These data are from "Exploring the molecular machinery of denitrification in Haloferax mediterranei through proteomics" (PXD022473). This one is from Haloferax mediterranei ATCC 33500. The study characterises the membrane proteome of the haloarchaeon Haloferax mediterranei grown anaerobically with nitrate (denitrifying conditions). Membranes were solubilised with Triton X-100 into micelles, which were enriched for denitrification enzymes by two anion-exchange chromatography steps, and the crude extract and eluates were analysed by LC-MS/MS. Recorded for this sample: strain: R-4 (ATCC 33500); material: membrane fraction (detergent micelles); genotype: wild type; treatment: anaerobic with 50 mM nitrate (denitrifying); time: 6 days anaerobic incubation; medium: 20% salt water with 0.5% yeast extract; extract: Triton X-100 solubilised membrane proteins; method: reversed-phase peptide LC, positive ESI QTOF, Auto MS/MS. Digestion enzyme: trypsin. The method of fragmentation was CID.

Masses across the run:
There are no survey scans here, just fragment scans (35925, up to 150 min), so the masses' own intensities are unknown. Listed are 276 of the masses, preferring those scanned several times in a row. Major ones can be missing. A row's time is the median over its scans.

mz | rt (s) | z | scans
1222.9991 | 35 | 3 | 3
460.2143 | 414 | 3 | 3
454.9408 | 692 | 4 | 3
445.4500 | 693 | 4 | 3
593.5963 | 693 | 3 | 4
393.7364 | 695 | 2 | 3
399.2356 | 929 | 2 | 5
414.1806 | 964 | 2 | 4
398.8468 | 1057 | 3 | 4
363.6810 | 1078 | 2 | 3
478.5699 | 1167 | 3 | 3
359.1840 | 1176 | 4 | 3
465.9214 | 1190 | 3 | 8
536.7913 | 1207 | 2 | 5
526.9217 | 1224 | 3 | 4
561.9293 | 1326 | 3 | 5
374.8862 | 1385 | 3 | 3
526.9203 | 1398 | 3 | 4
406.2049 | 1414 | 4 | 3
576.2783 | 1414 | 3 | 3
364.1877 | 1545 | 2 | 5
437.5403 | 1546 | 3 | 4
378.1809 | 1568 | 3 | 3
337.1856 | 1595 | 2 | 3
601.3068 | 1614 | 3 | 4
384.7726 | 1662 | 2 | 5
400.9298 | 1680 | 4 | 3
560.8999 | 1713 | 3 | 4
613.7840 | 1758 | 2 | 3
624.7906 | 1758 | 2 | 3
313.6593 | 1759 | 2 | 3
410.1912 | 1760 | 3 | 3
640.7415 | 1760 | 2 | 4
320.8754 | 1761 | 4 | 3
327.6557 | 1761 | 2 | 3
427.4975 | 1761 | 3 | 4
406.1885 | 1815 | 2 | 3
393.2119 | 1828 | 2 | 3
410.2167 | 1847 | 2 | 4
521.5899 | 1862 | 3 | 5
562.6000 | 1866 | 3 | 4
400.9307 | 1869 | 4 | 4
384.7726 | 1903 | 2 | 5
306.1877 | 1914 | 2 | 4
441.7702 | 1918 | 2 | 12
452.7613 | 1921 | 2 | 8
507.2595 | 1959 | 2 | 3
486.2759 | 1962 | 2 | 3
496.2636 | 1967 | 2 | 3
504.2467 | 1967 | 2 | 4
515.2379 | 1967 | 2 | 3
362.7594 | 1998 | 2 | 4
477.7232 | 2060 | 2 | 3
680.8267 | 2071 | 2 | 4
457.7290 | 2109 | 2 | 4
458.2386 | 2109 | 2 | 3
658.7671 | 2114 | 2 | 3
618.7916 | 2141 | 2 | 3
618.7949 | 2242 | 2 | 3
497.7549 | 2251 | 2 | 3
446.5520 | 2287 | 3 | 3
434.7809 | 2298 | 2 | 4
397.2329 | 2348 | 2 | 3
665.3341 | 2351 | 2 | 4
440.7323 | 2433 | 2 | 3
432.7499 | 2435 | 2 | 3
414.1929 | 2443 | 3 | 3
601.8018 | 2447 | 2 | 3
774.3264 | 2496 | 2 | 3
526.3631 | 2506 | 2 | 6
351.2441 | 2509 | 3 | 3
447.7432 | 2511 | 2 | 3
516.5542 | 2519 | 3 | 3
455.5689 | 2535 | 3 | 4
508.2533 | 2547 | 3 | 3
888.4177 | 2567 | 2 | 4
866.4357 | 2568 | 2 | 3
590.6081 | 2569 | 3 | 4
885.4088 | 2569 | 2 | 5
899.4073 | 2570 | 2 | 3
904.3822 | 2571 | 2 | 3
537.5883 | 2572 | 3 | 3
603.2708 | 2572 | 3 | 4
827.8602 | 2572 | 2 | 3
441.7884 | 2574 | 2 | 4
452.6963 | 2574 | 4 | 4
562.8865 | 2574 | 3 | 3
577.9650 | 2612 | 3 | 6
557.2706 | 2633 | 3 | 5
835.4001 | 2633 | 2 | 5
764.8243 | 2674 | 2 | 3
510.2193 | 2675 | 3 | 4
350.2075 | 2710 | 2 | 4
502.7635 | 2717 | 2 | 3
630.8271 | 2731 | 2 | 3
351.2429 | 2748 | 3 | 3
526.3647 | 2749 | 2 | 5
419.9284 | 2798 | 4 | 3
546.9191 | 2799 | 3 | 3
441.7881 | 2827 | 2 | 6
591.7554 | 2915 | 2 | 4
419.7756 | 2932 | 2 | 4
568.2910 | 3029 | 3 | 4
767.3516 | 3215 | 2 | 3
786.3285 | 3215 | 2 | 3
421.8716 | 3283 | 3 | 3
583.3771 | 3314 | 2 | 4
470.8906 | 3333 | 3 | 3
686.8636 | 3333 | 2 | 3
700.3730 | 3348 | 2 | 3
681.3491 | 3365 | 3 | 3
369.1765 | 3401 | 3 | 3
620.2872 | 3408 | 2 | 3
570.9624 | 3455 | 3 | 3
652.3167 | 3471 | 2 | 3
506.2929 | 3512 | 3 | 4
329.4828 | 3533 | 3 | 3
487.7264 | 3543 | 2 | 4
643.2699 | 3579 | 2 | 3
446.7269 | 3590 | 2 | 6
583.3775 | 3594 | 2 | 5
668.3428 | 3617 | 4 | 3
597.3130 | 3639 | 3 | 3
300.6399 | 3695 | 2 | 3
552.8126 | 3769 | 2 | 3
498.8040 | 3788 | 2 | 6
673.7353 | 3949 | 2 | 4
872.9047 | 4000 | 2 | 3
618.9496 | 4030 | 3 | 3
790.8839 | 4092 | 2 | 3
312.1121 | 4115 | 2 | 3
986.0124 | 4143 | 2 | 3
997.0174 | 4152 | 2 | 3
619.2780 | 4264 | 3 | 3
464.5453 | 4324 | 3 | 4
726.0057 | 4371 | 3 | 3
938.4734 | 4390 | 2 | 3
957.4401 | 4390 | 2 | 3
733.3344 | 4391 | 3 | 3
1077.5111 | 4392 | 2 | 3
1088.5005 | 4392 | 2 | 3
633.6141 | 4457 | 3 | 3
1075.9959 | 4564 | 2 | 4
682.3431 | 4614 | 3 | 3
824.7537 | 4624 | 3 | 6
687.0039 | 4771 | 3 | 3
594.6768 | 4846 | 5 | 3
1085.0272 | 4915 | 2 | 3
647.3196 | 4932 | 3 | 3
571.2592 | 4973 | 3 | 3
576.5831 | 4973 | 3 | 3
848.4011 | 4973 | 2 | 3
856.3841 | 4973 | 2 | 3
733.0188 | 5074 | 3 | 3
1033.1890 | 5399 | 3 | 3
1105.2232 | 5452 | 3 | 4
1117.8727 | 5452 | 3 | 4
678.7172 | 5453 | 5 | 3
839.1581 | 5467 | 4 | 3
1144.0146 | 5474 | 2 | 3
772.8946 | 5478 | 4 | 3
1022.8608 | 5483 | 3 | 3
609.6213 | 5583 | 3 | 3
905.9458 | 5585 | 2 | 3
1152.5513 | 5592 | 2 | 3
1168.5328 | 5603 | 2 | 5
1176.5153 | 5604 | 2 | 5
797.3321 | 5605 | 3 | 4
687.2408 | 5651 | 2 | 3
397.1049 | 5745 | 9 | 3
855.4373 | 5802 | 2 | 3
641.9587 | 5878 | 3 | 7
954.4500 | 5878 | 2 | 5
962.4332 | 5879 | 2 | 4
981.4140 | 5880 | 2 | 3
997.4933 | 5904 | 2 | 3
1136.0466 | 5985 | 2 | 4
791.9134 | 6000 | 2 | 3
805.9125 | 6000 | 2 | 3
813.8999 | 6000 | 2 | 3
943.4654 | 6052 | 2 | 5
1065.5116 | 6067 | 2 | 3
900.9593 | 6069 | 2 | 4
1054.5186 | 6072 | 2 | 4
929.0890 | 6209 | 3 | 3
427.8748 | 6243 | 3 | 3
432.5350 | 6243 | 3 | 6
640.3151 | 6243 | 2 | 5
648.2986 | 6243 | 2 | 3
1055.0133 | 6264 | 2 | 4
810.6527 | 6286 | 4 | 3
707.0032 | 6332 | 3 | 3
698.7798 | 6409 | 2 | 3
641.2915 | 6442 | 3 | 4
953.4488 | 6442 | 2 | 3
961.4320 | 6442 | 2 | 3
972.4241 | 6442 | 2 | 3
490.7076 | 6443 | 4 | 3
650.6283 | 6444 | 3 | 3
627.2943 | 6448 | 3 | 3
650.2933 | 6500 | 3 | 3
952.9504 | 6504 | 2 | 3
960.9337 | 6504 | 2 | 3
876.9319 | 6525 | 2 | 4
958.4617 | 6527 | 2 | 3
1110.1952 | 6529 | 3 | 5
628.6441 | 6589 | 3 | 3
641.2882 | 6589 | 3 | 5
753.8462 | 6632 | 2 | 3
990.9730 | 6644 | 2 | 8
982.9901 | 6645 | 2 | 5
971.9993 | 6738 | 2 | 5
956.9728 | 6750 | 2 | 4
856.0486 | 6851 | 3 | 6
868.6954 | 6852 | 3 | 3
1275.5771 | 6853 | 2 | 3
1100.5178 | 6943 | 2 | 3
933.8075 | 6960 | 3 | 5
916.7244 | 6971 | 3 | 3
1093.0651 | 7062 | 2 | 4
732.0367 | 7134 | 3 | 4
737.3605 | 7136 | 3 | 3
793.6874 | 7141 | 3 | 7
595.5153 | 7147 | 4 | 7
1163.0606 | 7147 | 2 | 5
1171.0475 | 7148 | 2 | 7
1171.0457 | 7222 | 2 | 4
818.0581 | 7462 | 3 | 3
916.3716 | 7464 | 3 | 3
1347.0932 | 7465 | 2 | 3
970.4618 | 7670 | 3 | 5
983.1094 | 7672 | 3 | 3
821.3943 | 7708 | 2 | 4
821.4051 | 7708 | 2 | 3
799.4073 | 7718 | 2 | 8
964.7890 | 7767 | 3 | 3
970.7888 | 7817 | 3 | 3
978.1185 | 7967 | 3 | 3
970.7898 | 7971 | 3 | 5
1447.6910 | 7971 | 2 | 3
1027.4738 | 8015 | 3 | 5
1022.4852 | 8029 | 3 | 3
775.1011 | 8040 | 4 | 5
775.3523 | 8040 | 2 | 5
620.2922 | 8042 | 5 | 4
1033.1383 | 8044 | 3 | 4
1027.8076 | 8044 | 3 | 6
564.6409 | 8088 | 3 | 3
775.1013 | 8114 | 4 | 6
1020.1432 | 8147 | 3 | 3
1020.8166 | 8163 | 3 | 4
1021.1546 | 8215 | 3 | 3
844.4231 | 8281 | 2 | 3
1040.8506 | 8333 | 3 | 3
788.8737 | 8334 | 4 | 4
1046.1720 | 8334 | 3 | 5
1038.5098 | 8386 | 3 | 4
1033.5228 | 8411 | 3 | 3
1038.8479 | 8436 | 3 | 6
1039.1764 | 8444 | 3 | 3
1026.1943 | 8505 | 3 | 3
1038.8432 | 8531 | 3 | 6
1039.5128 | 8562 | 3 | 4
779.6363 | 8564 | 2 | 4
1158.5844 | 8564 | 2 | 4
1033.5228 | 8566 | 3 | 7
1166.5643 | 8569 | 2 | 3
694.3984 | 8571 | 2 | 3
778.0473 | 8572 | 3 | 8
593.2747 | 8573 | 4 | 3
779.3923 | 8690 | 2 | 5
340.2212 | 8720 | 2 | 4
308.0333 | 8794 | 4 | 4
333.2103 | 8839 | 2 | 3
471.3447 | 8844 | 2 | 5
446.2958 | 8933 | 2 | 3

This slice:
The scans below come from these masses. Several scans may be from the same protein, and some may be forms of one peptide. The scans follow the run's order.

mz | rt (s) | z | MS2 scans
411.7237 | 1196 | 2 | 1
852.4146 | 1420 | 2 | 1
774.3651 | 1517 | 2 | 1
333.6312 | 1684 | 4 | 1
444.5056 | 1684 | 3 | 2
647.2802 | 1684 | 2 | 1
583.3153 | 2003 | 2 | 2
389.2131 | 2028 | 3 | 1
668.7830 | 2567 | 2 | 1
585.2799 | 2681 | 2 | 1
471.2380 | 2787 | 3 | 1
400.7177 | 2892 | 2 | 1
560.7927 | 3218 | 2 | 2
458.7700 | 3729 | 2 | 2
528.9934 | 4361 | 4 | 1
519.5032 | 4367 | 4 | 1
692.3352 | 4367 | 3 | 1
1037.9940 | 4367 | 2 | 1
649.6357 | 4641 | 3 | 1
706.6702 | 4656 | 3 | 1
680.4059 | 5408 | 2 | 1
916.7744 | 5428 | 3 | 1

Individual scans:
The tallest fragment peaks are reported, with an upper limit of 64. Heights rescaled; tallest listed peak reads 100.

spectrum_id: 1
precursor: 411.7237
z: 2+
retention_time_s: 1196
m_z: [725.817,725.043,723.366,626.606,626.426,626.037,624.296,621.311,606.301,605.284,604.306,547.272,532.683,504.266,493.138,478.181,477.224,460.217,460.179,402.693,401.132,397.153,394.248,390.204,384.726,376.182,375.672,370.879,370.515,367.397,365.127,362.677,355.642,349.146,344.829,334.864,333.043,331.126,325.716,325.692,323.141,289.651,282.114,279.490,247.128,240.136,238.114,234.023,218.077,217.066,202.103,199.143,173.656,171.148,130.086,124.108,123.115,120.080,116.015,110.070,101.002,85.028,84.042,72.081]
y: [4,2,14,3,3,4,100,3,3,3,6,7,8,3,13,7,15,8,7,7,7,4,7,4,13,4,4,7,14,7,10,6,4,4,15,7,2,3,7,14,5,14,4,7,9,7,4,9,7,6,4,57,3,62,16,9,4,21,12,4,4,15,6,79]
Possible peptides:
#1 VVFSNEK - 90%
Protein: 4Fe-4S dicluster domain-containing protein (hdrD, I3R150)
Peak assignments: Imm-V 72.081, Imm-F 120.080, y1-NH3 130.086, a2 171.148, b2 199.143, FSN internal 349.146, y3 390.204, y4 477.224, y5 624.296, y6 723.366

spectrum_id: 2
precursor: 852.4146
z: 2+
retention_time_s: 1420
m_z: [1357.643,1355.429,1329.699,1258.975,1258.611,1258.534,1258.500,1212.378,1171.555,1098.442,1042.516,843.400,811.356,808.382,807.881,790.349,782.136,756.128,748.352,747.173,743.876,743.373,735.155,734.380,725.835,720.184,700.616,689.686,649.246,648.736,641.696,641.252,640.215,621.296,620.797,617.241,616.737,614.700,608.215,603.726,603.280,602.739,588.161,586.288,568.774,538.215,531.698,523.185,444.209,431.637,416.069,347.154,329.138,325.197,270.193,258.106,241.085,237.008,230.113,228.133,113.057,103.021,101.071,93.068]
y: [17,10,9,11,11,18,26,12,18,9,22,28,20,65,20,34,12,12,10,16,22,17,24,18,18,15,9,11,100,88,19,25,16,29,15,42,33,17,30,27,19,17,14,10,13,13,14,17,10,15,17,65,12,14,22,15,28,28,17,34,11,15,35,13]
Possible peptides:
#1 RLTETGQQQESVQEA - 99%
Protein: 4Fe-4S dicluster domain-containing protein (hdrD, I3R150)
Peak assignments: Imm-Q 101.071, b2 270.193, y3-H2O 329.138, y3 347.154, QESV internal 444.209, b10++ 586.288, b11-H2O++ 620.797, b11-NH3++ 621.296, b13++ 743.373, b13++ isotope 743.876, y7 790.349, b14++ 807.881, prec-H2O++ 843.400, b9 1042.516, b10 1171.555, b11 1258.611, b12 1357.643

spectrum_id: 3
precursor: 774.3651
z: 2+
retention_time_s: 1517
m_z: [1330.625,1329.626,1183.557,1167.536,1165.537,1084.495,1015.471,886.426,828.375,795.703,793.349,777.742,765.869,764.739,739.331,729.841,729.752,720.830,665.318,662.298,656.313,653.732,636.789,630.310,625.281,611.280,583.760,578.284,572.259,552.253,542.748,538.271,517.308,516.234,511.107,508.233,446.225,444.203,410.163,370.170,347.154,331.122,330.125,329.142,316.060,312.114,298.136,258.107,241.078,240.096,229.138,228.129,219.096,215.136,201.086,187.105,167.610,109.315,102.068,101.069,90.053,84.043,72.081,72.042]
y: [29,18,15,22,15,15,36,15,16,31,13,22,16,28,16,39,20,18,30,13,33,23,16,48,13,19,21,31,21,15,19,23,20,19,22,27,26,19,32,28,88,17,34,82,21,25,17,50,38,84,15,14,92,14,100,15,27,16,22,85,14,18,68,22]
Relative to scan 2, this peptide measures about 156.10 Da lighter. Shared peaks include that scan's y3. Shifted by that mass: scan 2's b9 to 886.426 (b8 here), b10 to 1015.471 (b9 here).
Possible peptides:
#1 LTETGQQQESVQEA - 99%
Protein: 4Fe-4S dicluster domain-containing protein (hdrD, I3R150)
Peak assignments: Imm-V 72.081, y2-H2O 201.086, b2 215.136, y2 219.096, y3-H2O 329.142, y3-NH3 330.125, y3 347.154, y4 446.225, y5-NH3 516.234, b6 630.310, y6 662.298, b8 886.426, b9 1015.471, b10-H2O 1084.495, b11-H2O 1183.557, b12 1329.626

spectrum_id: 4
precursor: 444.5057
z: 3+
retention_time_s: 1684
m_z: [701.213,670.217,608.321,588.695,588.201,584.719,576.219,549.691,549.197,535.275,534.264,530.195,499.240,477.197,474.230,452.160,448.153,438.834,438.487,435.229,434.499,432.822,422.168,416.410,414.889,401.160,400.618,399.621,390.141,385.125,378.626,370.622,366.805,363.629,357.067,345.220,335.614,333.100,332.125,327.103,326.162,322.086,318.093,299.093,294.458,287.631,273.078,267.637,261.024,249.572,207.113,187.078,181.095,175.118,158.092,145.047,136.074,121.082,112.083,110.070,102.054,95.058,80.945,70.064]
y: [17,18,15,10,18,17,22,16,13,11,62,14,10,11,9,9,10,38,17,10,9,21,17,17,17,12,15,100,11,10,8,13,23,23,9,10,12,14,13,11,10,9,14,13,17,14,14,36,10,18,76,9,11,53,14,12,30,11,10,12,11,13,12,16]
Possible peptides:
#1 YAHGESDPFDR with a calcium ion in place of two protons (+37.947 Da); the site is not settled - 90%
Protein: 4Fe-4S dicluster domain-containing protein (hdrD, I3R150)
Peak assignments: Imm-P 70.064, Imm-E 102.054, Imm-H 110.070, Imm-Y 136.074, y1-NH3 158.092, y1 175.118, a2 207.113, y4++ 267.637, y5-NH3++ 335.614, b7++ 399.621, y7++ 452.160, y4 534.264, y9++ 549.197, y10++ 584.719, y5-NH3 670.217

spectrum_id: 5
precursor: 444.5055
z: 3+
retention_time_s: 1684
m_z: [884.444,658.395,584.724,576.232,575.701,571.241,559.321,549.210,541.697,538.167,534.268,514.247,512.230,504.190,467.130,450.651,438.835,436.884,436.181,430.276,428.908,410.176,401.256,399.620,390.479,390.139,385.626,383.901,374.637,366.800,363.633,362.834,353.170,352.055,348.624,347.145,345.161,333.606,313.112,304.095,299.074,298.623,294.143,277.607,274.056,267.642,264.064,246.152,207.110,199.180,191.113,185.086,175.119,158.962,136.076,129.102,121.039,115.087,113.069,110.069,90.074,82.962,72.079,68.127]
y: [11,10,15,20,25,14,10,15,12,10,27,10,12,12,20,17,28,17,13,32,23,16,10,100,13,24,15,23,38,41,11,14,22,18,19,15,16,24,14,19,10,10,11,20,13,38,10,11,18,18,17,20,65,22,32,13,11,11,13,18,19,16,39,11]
Possible peptides:
#1 YAHGESDPFDR with a calcium ion in place of two protons (+37.947 Da) (unlocalised) - 25%
Protein: 4Fe-4S dicluster domain-containing protein (hdrD, I3R150), if the peptide is right
Peak assignments: Imm-H 110.069, Imm-Y 136.076, y1 175.119, a2 207.110, y4++ 267.642, b7++ 399.620, prec-NH3+++ 438.835, y4 534.268, y9++ 549.210, y10++ 584.724

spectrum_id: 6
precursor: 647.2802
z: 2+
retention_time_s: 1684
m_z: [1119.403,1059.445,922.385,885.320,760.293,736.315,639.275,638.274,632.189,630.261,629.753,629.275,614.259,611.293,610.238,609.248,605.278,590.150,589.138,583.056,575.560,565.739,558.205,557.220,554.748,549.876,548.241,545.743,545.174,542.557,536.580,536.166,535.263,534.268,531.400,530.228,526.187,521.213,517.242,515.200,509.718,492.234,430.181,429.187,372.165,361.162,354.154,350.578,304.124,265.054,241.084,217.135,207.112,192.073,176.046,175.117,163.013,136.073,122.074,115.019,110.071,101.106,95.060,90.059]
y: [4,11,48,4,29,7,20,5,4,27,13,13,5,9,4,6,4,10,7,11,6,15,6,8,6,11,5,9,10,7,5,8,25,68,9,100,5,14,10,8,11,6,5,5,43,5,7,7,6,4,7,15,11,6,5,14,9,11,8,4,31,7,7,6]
Compared with scan 4, the neutral mass is about 37.95 Da lighter. Shared peaks include that scan's y1 and y4. Moved by the same mass, divided by the ion's charge: that scan's y9++ to 530.228, y10++ to 565.739.
Possible peptides:
#1 YAHGESDPFDR - 99%
Protein: 4Fe-4S dicluster domain-containing protein (hdrD, I3R150)
Peak assignments: Imm-H 110.071, Imm-Y 136.073, y1 175.117, a2 207.112, b3-H2O 354.154, b3 372.165, b4 429.187, y4-NH3 517.242, y9-H2O++ 521.213, y9++ 530.228, y4 534.268, y10++ 565.739, prec-H2O++ 638.274, y6 736.315, b7 760.293, y8 922.385, y9 1059.445

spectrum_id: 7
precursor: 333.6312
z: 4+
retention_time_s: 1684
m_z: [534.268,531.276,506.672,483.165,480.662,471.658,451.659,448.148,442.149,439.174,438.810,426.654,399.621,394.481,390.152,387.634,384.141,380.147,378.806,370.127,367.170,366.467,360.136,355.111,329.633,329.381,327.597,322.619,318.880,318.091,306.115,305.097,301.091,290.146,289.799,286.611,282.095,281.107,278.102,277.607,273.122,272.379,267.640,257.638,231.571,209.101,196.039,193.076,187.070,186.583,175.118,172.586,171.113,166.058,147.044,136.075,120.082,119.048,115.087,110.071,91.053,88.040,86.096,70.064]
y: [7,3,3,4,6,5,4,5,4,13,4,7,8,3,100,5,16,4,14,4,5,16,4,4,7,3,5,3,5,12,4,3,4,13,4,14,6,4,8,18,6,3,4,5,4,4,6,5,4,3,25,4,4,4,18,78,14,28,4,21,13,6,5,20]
Same neutral mass as scan 4, at another charge and at about the same time. Shared peaks include that scan's b7++, y1, y4 and y4++.
Possible peptides:
#1 YAHGESDPFDR + a calcium ion in place of two protons (+37.947 Da) (site open) - 90%
Protein: 4Fe-4S dicluster domain-containing protein (hdrD, I3R150)
Peak assignments: Imm-P 70.064, Imm-D 88.040, Imm-H 110.071, Imm-F 120.082, Imm-Y 136.075, y1 175.118, GE internal 187.070, y4++ 267.640, y2-NH3 273.122, y2 290.146, y9+++ 366.467, y6++ 387.634, y10+++ 390.152, b7++ 399.621, b8++ 448.148, y8-H2O++ 471.658, y4 534.268

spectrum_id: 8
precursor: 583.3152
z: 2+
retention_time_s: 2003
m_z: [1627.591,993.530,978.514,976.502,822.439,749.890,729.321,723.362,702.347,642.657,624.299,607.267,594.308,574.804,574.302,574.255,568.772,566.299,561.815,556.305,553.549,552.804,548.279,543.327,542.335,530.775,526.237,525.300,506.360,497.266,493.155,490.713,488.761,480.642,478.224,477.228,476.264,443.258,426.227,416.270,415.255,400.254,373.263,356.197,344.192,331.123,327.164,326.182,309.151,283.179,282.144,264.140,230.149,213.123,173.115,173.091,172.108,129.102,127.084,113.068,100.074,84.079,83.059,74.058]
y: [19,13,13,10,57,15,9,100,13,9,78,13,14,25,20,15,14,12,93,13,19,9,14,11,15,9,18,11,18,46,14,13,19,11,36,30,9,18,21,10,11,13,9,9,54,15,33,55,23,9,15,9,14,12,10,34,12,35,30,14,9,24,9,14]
Relative to scan 1, this peptide measures about 343.18 Da heavier. Shared peaks include scan 1's y4, y5 and y6. Moved by the same mass: scan 1's b2 to 542.335 (b5 here).
Possible peptides:
#1 ATK(carb)VVFSNEK - 90%
Protein: 4Fe-4S dicluster domain-containing protein (hdrD, I3R150)
Peak assignments: Imm-T 74.058, Imm-K-NH3 84.079, y1-H2O 129.102, b2 173.091, b3-H2O 326.182, b3-NH3 327.164, SNE internal 331.123, b3 344.192, b4-NH3 426.227, b4 443.258, y4 477.228, y8-NH3++ 488.761, y8++ 497.266, b5-NH3 525.300, b5 542.335, prec-H2O++ 574.302, prec-NH3++ 574.804, y5-NH3 607.267, y5 624.299, y6 723.362, y7 822.439, y8-NH3 976.502, y8 993.530

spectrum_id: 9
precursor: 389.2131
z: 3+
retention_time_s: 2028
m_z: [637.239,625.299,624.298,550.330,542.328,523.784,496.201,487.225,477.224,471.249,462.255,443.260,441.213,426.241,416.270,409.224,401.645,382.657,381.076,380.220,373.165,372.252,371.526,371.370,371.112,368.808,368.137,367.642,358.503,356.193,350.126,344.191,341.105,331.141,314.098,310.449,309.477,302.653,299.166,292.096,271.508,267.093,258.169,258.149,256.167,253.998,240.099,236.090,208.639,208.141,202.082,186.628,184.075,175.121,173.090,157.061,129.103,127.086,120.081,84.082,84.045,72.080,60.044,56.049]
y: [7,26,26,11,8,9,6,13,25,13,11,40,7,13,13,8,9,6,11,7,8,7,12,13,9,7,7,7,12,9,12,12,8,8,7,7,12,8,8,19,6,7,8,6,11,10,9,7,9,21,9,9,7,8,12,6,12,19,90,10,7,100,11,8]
The same neutral mass as scan 8, in a different charge state and at about the same time. Recurring here: scan 8's b2, b3, b4, b5, y4 and y5.
Possible peptides:
#1 ATK(carb)VVFSNEK - 75%
#2 (carb)-ATKVVFSNEK - 15%
Protein: 4Fe-4S dicluster domain-containing protein (hdrD, I3R150)
Peak assignments for the leading candidate: Imm-S 60.044, Imm-V 72.080, Imm-E-H2O 84.045, Imm-K-NH3 84.082, Imm-F 120.081, y1-H2O 129.103, b2 173.090, b3 344.191, y3-NH3 373.165, b4 443.260, y4 477.224, b5 542.328, y5 624.298

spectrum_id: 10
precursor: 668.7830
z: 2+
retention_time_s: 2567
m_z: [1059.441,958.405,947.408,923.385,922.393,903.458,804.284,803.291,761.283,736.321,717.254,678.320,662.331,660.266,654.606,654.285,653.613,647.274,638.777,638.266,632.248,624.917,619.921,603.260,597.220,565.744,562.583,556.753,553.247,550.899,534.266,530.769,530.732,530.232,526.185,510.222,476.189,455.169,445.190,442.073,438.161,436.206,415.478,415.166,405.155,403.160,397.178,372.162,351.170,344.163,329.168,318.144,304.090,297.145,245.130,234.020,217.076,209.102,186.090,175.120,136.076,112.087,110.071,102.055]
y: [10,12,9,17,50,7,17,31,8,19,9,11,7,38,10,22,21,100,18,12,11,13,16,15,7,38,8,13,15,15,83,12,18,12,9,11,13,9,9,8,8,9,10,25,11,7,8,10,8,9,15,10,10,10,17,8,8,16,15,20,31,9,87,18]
Against scan 6, the neutral mass is about 43.01 Da heavier. The peaks in common include scan 6's y1, y4, y6, y8, y9, y9++ and y10++. Moved by the same mass: that scan's b3 to 415.166, b7 to 803.291.
Possible peptides:
#1 (carb)-YAHGESDPFDR - 85%
Protein: 4Fe-4S dicluster domain-containing protein (hdrD, I3R150)
Peak assignments: Imm-E 102.055, Imm-H 110.071, Imm-R-NH3 112.087, Imm-Y 136.076, y1 175.120, b3 415.166, y9++ 530.232, y4 534.266, y10++ 565.744, prec-NH3++ 660.266, y6 736.321, b7 803.291, y8 922.393, y9 1059.441

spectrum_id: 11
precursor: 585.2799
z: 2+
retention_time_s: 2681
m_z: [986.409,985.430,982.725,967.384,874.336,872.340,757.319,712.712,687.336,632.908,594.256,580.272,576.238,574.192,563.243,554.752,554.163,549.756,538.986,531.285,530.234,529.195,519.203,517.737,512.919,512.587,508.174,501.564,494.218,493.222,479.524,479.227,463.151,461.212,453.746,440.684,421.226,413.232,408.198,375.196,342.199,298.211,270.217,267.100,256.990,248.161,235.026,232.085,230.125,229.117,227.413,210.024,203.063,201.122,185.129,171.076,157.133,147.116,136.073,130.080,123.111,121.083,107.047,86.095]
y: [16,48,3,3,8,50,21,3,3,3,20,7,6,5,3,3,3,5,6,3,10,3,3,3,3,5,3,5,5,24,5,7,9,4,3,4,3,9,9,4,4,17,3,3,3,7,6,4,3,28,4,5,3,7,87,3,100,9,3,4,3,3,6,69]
Possible peptides:
#1 ALLDYDAC(cam)TK - 99%
Protein: 4Fe-4S dicluster domain-containing protein (hdrD, I3R150)
Peak assignments: Imm-L/I 86.095, Imm-Y 136.073, y1 147.116, a2 157.133, b2 185.129, LD-CO internal 201.122, LD internal 229.117, y2 248.161, a3 270.217, b3 298.211, y3 408.198, b4 413.232, y4-H2O 461.212, y4 479.227, y8++ 493.222, y9++ 549.756, y5-H2O 576.238, y5 594.256, y6 757.319, y7 872.340, y8 985.430

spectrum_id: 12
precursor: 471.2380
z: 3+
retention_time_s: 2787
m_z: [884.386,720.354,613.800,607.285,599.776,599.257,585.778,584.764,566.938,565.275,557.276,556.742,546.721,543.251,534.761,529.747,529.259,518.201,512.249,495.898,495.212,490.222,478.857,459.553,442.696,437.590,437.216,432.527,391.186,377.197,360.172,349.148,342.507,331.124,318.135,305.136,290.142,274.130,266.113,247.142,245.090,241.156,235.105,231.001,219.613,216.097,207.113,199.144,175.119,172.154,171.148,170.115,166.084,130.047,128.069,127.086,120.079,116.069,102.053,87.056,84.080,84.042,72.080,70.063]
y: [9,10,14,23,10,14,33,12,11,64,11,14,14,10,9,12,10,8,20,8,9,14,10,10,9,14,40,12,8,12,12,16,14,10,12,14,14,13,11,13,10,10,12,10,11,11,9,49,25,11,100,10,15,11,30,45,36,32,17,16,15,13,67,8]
Possible peptides:
#1 VVFSNEK(carb)QFDR - 80%
Protein: 4Fe-4S dicluster domain-containing protein (hdrD, I3R150), if the peptide is right
Peak assignments: Imm-V 72.080, Imm-N 87.056, Imm-F 120.079, a2 171.148, y1 175.119, b2 199.144, SNE internal 331.124, y3 437.216, NEK(carb)Q internal 543.251, y4 565.275, y9++ 607.285

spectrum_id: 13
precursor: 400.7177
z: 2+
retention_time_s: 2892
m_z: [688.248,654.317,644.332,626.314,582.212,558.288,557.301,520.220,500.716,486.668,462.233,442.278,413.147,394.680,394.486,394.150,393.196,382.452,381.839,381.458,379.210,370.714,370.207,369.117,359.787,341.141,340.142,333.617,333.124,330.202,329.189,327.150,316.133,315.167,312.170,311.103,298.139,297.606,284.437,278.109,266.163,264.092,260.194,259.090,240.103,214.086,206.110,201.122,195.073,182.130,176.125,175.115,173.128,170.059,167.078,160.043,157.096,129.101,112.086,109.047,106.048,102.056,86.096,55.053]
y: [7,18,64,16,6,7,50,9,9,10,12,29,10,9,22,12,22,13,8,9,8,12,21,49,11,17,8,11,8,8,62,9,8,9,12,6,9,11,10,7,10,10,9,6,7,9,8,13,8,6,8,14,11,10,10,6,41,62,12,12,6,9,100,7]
Possible peptides:
#1 (carb)-LSDLPGR - 90%
Protein: 4Fe-4S dicluster domain-containing protein (hdrD, I3R150)
Peak assignments: Imm-L/I 86.096, Imm-R-NH3 112.086, a1 129.101, b1 157.096, y1 175.115, y3-NH3 312.170, y3 329.189, b3-H2O 341.141, y4 442.278, y5 557.301, b6 626.314, y6 644.332

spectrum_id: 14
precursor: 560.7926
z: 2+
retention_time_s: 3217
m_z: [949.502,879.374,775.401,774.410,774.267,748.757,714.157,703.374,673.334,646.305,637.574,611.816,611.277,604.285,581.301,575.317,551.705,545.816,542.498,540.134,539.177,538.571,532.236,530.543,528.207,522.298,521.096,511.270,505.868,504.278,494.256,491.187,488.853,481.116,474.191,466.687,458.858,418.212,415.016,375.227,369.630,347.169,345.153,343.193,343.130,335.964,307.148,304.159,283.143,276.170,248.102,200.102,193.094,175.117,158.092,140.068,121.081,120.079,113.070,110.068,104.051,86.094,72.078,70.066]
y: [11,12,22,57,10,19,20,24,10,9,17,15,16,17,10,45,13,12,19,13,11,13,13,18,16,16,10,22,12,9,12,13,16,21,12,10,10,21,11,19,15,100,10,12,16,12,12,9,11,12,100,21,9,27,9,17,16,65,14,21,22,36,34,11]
Possible peptides:
#1 (carb)-GFVAQAEVTR - 85%
Protein: 4Fe-4S dicluster domain-containing protein (hdrD, I3R150)
Peak assignments: Imm-V 72.078, Imm-F 120.079, Imm-F isotope 121.081, y1-NH3 158.092, y1 175.117, b2 248.102, y2 276.170, b3 347.169, b4 418.212, y4 504.278, y5 575.317, y6 703.374, y7 774.410

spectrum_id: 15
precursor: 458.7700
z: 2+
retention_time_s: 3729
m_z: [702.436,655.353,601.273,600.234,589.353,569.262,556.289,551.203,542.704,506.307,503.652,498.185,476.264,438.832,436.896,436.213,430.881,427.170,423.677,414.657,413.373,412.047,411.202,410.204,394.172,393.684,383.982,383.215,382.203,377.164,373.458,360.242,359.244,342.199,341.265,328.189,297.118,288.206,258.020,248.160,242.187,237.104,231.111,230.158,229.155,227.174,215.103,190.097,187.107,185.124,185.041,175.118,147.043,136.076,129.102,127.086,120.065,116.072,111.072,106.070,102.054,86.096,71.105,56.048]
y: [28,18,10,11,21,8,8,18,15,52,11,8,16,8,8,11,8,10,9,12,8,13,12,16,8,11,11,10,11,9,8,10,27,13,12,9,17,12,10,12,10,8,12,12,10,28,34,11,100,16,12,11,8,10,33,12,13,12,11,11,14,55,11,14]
Possible peptides:
#1 DVILDLKT - 99%
Protein: 4Fe-4S dicluster domain-containing protein (hdrD, I3R150)
Peak assignments: Imm-L/I 86.096, y1-H2O 102.054, y1 120.065, a2 187.107, b2 215.103, y2 248.160, b3 328.189, ILD internal 342.199, y4 476.264, b5 556.289, y5 589.353, y6 702.436

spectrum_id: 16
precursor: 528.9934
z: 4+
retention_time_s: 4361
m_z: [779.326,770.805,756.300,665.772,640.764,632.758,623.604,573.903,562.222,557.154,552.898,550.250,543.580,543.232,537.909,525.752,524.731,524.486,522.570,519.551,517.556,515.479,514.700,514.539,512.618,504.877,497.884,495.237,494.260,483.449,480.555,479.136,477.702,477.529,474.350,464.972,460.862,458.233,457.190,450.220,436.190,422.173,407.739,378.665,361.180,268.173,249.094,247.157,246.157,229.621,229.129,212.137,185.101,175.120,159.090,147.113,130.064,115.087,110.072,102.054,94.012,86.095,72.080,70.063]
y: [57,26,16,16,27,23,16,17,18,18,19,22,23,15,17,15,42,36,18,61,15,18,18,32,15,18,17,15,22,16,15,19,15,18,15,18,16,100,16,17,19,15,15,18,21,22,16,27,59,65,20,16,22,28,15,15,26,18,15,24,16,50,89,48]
Possible peptides:
#1 KRPDWTDDLDFEVPDAR plus a potassium ion in place of a proton (+37.956 Da), site not determined - 90%
Protein: 4Fe-4S dicluster domain-containing protein (hdrD, I3R150)
Peak assignments: Imm-P 70.063, Imm-V 72.080, Imm-L/I 86.095, Imm-W 159.090, y1 175.120, y2-NH3 229.129, y4++ 229.621, y2 246.157, b2-NH3 268.173, y3 361.180, y7++ 436.190, b7++ 450.220, y4 458.233, b12+++ 519.551, prec-H2O++++ 524.486, prec-NH3++++ 524.731, y9++ 550.250

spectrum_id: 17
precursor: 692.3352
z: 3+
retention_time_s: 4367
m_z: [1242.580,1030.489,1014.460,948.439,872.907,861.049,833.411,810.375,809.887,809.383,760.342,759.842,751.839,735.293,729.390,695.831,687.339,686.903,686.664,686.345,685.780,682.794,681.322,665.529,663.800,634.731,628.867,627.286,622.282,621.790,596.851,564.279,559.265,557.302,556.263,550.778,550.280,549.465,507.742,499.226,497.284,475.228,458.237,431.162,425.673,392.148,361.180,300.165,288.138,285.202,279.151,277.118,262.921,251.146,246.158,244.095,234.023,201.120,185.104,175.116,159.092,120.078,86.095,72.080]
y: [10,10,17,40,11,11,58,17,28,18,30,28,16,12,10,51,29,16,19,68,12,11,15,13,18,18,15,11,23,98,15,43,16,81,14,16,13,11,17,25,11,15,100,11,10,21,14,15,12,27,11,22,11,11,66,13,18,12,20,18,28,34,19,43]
Relative to scan 16, this peptide measures about 37.96 Da lighter. The peaks in common include scan 16's y1, y2, y3 and y4.
Possible peptides:
#1 KRPDWTDDLDFEVPDAR - 99%
Protein: 4Fe-4S dicluster domain-containing protein (hdrD, I3R150)
Peak assignments: Imm-V 72.080, Imm-L/I 86.095, Imm-W 159.092, y1 175.116, y2 246.158, FE internal 277.118, y5++ 279.151, b2 285.202, y3 361.180, y4 458.237, b4 497.284, b8-NH3++ 499.226, b8++ 507.742, y5 557.302, b9++ 564.279, b10++ 621.790, y6 686.345, prec-NH3+++ 686.664, b12++ 759.842, b12++ isotope 760.342, b13++ 809.383, b13++ isotope 809.887, y7 833.411, y8 948.439, b8 1014.460, b10 1242.580

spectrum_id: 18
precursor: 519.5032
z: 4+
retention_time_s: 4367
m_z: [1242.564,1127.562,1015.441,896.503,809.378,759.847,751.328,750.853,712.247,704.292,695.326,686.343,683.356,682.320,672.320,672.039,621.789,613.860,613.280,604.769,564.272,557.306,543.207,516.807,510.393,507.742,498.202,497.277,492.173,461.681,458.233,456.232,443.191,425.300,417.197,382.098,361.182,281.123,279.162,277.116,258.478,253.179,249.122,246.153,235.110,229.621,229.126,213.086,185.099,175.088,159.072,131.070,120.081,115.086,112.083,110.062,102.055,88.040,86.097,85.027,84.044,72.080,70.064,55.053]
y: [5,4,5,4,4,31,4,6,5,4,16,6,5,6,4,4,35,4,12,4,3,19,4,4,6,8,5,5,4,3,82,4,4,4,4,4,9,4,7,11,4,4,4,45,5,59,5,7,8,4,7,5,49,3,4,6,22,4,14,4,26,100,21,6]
The same neutral mass as scan 17, in a different charge state and at about the same time. Recurring here: that scan's b10++, b12++, b13++, y2, y3, y4, y5 and y6.
Possible peptides:
#1 KRPDWTDDLDFEVPDAR - 99%
Protein: 4Fe-4S dicluster domain-containing protein (hdrD, I3R150)
Peak assignments: Imm-P 70.064, Imm-V 72.080, Imm-E-H2O 84.044, Imm-L/I 86.097, Imm-D 88.040, Imm-E 102.055, Imm-F 120.081, PD internal 213.086, y2-NH3 229.126, y4++ 229.621, y2 246.153, FE-CO internal 249.122, FE internal 277.116, y3 361.182, y4 458.233, b4 497.277, b8++ 507.742, y5 557.306, b9++ 564.272, b10-NH3++ 613.280, b10++ 621.789, b5 683.356, y6 686.343, b11++ 695.326, b12-H2O++ 750.853, b12-NH3++ 751.328, b12++ 759.847, b13++ 809.378, b9 1127.562, b10 1242.564

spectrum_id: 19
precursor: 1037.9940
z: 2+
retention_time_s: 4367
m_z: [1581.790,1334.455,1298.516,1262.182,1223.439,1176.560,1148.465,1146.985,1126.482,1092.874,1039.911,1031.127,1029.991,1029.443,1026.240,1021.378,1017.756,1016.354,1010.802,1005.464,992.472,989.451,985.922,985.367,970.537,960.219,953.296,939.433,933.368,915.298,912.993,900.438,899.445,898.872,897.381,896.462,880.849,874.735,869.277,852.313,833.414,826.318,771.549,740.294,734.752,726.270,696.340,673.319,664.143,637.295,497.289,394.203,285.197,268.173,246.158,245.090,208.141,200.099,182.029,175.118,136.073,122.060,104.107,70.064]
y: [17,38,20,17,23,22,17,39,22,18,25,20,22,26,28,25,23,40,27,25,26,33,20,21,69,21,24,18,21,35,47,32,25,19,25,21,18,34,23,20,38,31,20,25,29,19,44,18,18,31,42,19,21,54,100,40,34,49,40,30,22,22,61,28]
The same neutral mass as scan 17, at another charge and at about the same time. Recurring here: scan 17's b4, y1, y2 and y7.
Possible peptides:
#1 KRPDWTDDLDFEVPDAR - 90%
Protein: 4Fe-4S dicluster domain-containing protein (hdrD, I3R150)
Peak assignments: Imm-P 70.064, y1 175.118, y2 246.158, b2-NH3 268.173, b4 497.289, y11-H2O++ 637.295, y7 833.414, b7 899.445, y10 1176.560

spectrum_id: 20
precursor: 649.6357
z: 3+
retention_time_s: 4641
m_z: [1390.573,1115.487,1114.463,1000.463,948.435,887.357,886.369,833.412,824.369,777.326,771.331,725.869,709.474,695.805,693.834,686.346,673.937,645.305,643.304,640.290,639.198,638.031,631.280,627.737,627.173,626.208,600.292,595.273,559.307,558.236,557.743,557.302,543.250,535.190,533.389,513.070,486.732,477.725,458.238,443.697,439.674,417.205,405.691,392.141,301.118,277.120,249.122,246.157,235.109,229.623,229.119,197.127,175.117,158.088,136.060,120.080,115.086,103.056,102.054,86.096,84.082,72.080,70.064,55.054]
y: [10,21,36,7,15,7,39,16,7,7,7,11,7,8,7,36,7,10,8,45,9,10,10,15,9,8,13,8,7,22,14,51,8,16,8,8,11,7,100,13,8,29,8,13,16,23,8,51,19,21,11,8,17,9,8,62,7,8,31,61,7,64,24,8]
Relative to scan 19, the neutral mass is about 128.09 Da lighter. Shared peaks include scan 19's y1, y2 and y7.
Possible peptides:
#1 RPDWTDDLDFEVPDAR - 99%
Protein: 4Fe-4S dicluster domain-containing protein (hdrD, I3R150)
Peak assignments: Imm-P 70.064, Imm-V 72.080, Imm-L/I 86.096, Imm-E 102.054, Imm-F 120.080, y1 175.117, VP internal 197.127, DL internal 229.119, y4++ 229.623, y2 246.157, FE-CO internal 249.122, FE internal 277.120, y7++ 417.205, b7++ 443.697, y4 458.238, y5 557.302, b9++ 557.743, b10++ 631.280, y6 686.346, b11++ 695.805, b6 771.331, y7 833.412, b7 886.369, y8 948.435, b9 1114.463, b11 1390.573

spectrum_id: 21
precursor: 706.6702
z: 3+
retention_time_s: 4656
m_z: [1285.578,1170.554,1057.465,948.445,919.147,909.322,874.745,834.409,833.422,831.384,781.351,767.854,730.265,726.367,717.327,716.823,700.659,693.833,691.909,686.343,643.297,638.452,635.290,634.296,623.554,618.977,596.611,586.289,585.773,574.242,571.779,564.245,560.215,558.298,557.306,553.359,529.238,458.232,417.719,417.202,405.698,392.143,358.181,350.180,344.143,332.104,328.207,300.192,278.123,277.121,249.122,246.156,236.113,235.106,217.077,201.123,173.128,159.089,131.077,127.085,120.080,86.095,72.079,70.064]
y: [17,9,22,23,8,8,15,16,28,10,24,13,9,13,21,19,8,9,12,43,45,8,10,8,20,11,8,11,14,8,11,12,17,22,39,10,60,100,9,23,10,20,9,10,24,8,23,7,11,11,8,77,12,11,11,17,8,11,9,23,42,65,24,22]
Relative to scan 17, this peptide measures about 43.01 Da heavier. Shared peaks include that scan's y2, y4, y5, y6, y7 and y8. Moved by the same mass, divided by the ion's charge: scan 17's b2 to 328.207, b8 to 1057.465, b8++ to 529.238, b9++ to 585.773, b10 to 1285.578.
Possible peptides:
#1 K(carb)RPDWTDDLDFEVPDAR - 70%
#2 (carb)-KRPDWTDDLDFEVPDAR - 15%
Protein: 4Fe-4S dicluster domain-containing protein (hdrD, I3R150)
Peak assignments for the leading candidate: Imm-P 70.064, Imm-V 72.079, Imm-L/I 86.095, Imm-F 120.080, Imm-W 159.089, y2 246.156, b2 328.207, DDL internal 344.143, DFE internal 392.143, b6-NH3++ 405.698, y4 458.232, b8++ 529.238, y5 557.306, b9++ 585.773, b10-H2O++ 634.296, b10++ 643.297, y6 686.343, prec-H2O+++ 700.659, b11++ 716.823, b11++ isotope 717.327, b5 726.367, PDWTDD internal 730.265, b12++ 781.351, y7 833.422, y8 948.445, b8 1057.465, b9 1170.554, b10 1285.578

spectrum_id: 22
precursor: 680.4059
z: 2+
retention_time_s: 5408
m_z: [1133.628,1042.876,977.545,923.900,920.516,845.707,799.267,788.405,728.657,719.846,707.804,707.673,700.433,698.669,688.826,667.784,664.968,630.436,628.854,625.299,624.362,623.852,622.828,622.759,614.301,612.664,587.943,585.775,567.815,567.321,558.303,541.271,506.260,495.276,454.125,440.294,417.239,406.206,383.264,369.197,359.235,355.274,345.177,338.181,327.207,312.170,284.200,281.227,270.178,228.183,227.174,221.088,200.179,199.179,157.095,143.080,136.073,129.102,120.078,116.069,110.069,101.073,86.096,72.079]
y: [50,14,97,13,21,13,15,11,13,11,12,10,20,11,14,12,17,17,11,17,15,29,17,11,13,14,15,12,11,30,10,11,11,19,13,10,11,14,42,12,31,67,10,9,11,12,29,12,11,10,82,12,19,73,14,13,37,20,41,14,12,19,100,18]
Possible peptides:
#1 LLGVGGYVIEAIR - 99%
Protein: 4Fe-4S dicluster domain-containing protein (hdrD, I3R150)
Peak assignments: Imm-V 72.079, Imm-L/I 86.096, GV-CO internal 129.102, Imm-Y 136.073, GV internal 157.095, a2 199.179, b2 227.174, b3 284.200, y3 359.235, b4 383.264, b5 440.294, y11-H2O++ 558.303, y11++ 567.321, y12++ 623.852, y6 700.433, y8 920.516, y9 977.545, y11 1133.628

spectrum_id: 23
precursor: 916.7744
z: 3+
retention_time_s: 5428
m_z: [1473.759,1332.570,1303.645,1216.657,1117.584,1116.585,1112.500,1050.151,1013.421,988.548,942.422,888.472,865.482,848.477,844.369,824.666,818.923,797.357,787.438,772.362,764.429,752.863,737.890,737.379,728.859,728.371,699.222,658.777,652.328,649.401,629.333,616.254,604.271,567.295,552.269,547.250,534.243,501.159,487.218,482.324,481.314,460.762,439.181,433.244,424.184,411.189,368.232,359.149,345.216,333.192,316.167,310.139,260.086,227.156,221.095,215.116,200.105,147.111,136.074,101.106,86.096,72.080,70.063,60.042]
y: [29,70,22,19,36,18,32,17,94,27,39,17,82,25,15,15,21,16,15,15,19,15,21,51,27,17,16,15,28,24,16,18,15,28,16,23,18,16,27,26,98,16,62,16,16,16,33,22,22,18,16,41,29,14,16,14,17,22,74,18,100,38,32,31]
Possible peptides:
#1 (carb)-LPKVPADTPPDEIGYVSEDDFSWK - 75%
Protein: 4Fe-4S dicluster domain-containing protein (hdrD, I3R150), if the peptide is right
Peak assignments: Imm-P 70.063, Imm-V 72.080, Imm-L/I 86.096, Imm-K 101.106, Imm-Y 136.074, y1 147.111, PPD internal 310.139, y2-NH3 316.167, y2 333.192, DTPP internal 411.189, b8++ 433.244, PPDE internal 439.181, b4 481.314, PPDEI internal 552.269, y4 567.295, b6 649.401, b12++ 652.328, b14-H2O++ 728.371, b14-NH3++ 728.859, b14++ 737.379, b7 764.429, y6 797.357, b15++ 818.923, b8 865.482, y16++ 942.422, y8 1013.421, y9 1112.500, b12 1303.645, y11 1332.570, b14 1473.759

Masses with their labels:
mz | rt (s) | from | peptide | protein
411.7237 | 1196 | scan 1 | VVFSNEK | hdrD
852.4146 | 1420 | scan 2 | RLTETGQQQESVQEA | hdrD
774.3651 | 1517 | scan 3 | LTETGQQQESVQEA | hdrD
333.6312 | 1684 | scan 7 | YAHGESDPFDR with a calcium ion in place of two protons (+37.947 Da) (unlocalised) | hdrD
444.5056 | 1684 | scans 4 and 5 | YAHGESDPFDR with a calcium ion in place of two protons (+37.947 Da) (unlocalised) | hdrD
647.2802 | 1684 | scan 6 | YAHGESDPFDR | hdrD
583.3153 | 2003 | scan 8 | ATK(carb)VVFSNEK | hdrD
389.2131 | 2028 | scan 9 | ATK(carb)VVFSNEK (site uncertain) | hdrD
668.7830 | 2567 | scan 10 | (carb)-YAHGESDPFDR | hdrD
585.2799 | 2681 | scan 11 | ALLDYDAC(cam)TK | hdrD
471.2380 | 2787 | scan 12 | VVFSNEK(carb)QFDR (uncertain) | hdrD, if the peptide is right
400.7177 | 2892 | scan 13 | (carb)-LSDLPGR | hdrD
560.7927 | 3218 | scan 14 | (carb)-GFVAQAEVTR | hdrD
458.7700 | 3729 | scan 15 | DVILDLKT | hdrD
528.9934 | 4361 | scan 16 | KRPDWTDDLDFEVPDAR + a potassium ion in place of a proton (+37.956 Da) (site open) | hdrD
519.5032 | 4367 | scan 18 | KRPDWTDDLDFEVPDAR | hdrD
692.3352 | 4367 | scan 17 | KRPDWTDDLDFEVPDAR | hdrD
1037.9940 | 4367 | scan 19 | KRPDWTDDLDFEVPDAR | hdrD
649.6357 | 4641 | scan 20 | RPDWTDDLDFEVPDAR | hdrD
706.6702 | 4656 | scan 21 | K(carb)RPDWTDDLDFEVPDAR (site uncertain) | hdrD
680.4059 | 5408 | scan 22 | LLGVGGYVIEAIR | hdrD
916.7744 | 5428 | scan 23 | (carb)-LPKVPADTPPDEIGYVSEDDFSWK (uncertain) | hdrD, if the peptide is right

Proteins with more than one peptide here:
- Scans 1, 2, 3, 4, 6, 7, 8, 9, 10, 11, 13, 14, 15, 16, 17, 18, 19, 20, 21 and 22: 12 peptides of 4Fe-4S dicluster domain-containing protein (hdrD, I3R150). These scans cover residues 2-11, 47-64, 68-77, 178-190, 295-304, 325-332, 389-403 and 420-436 of its 704 residues. Scans 5, 12 and 23 may belong here too.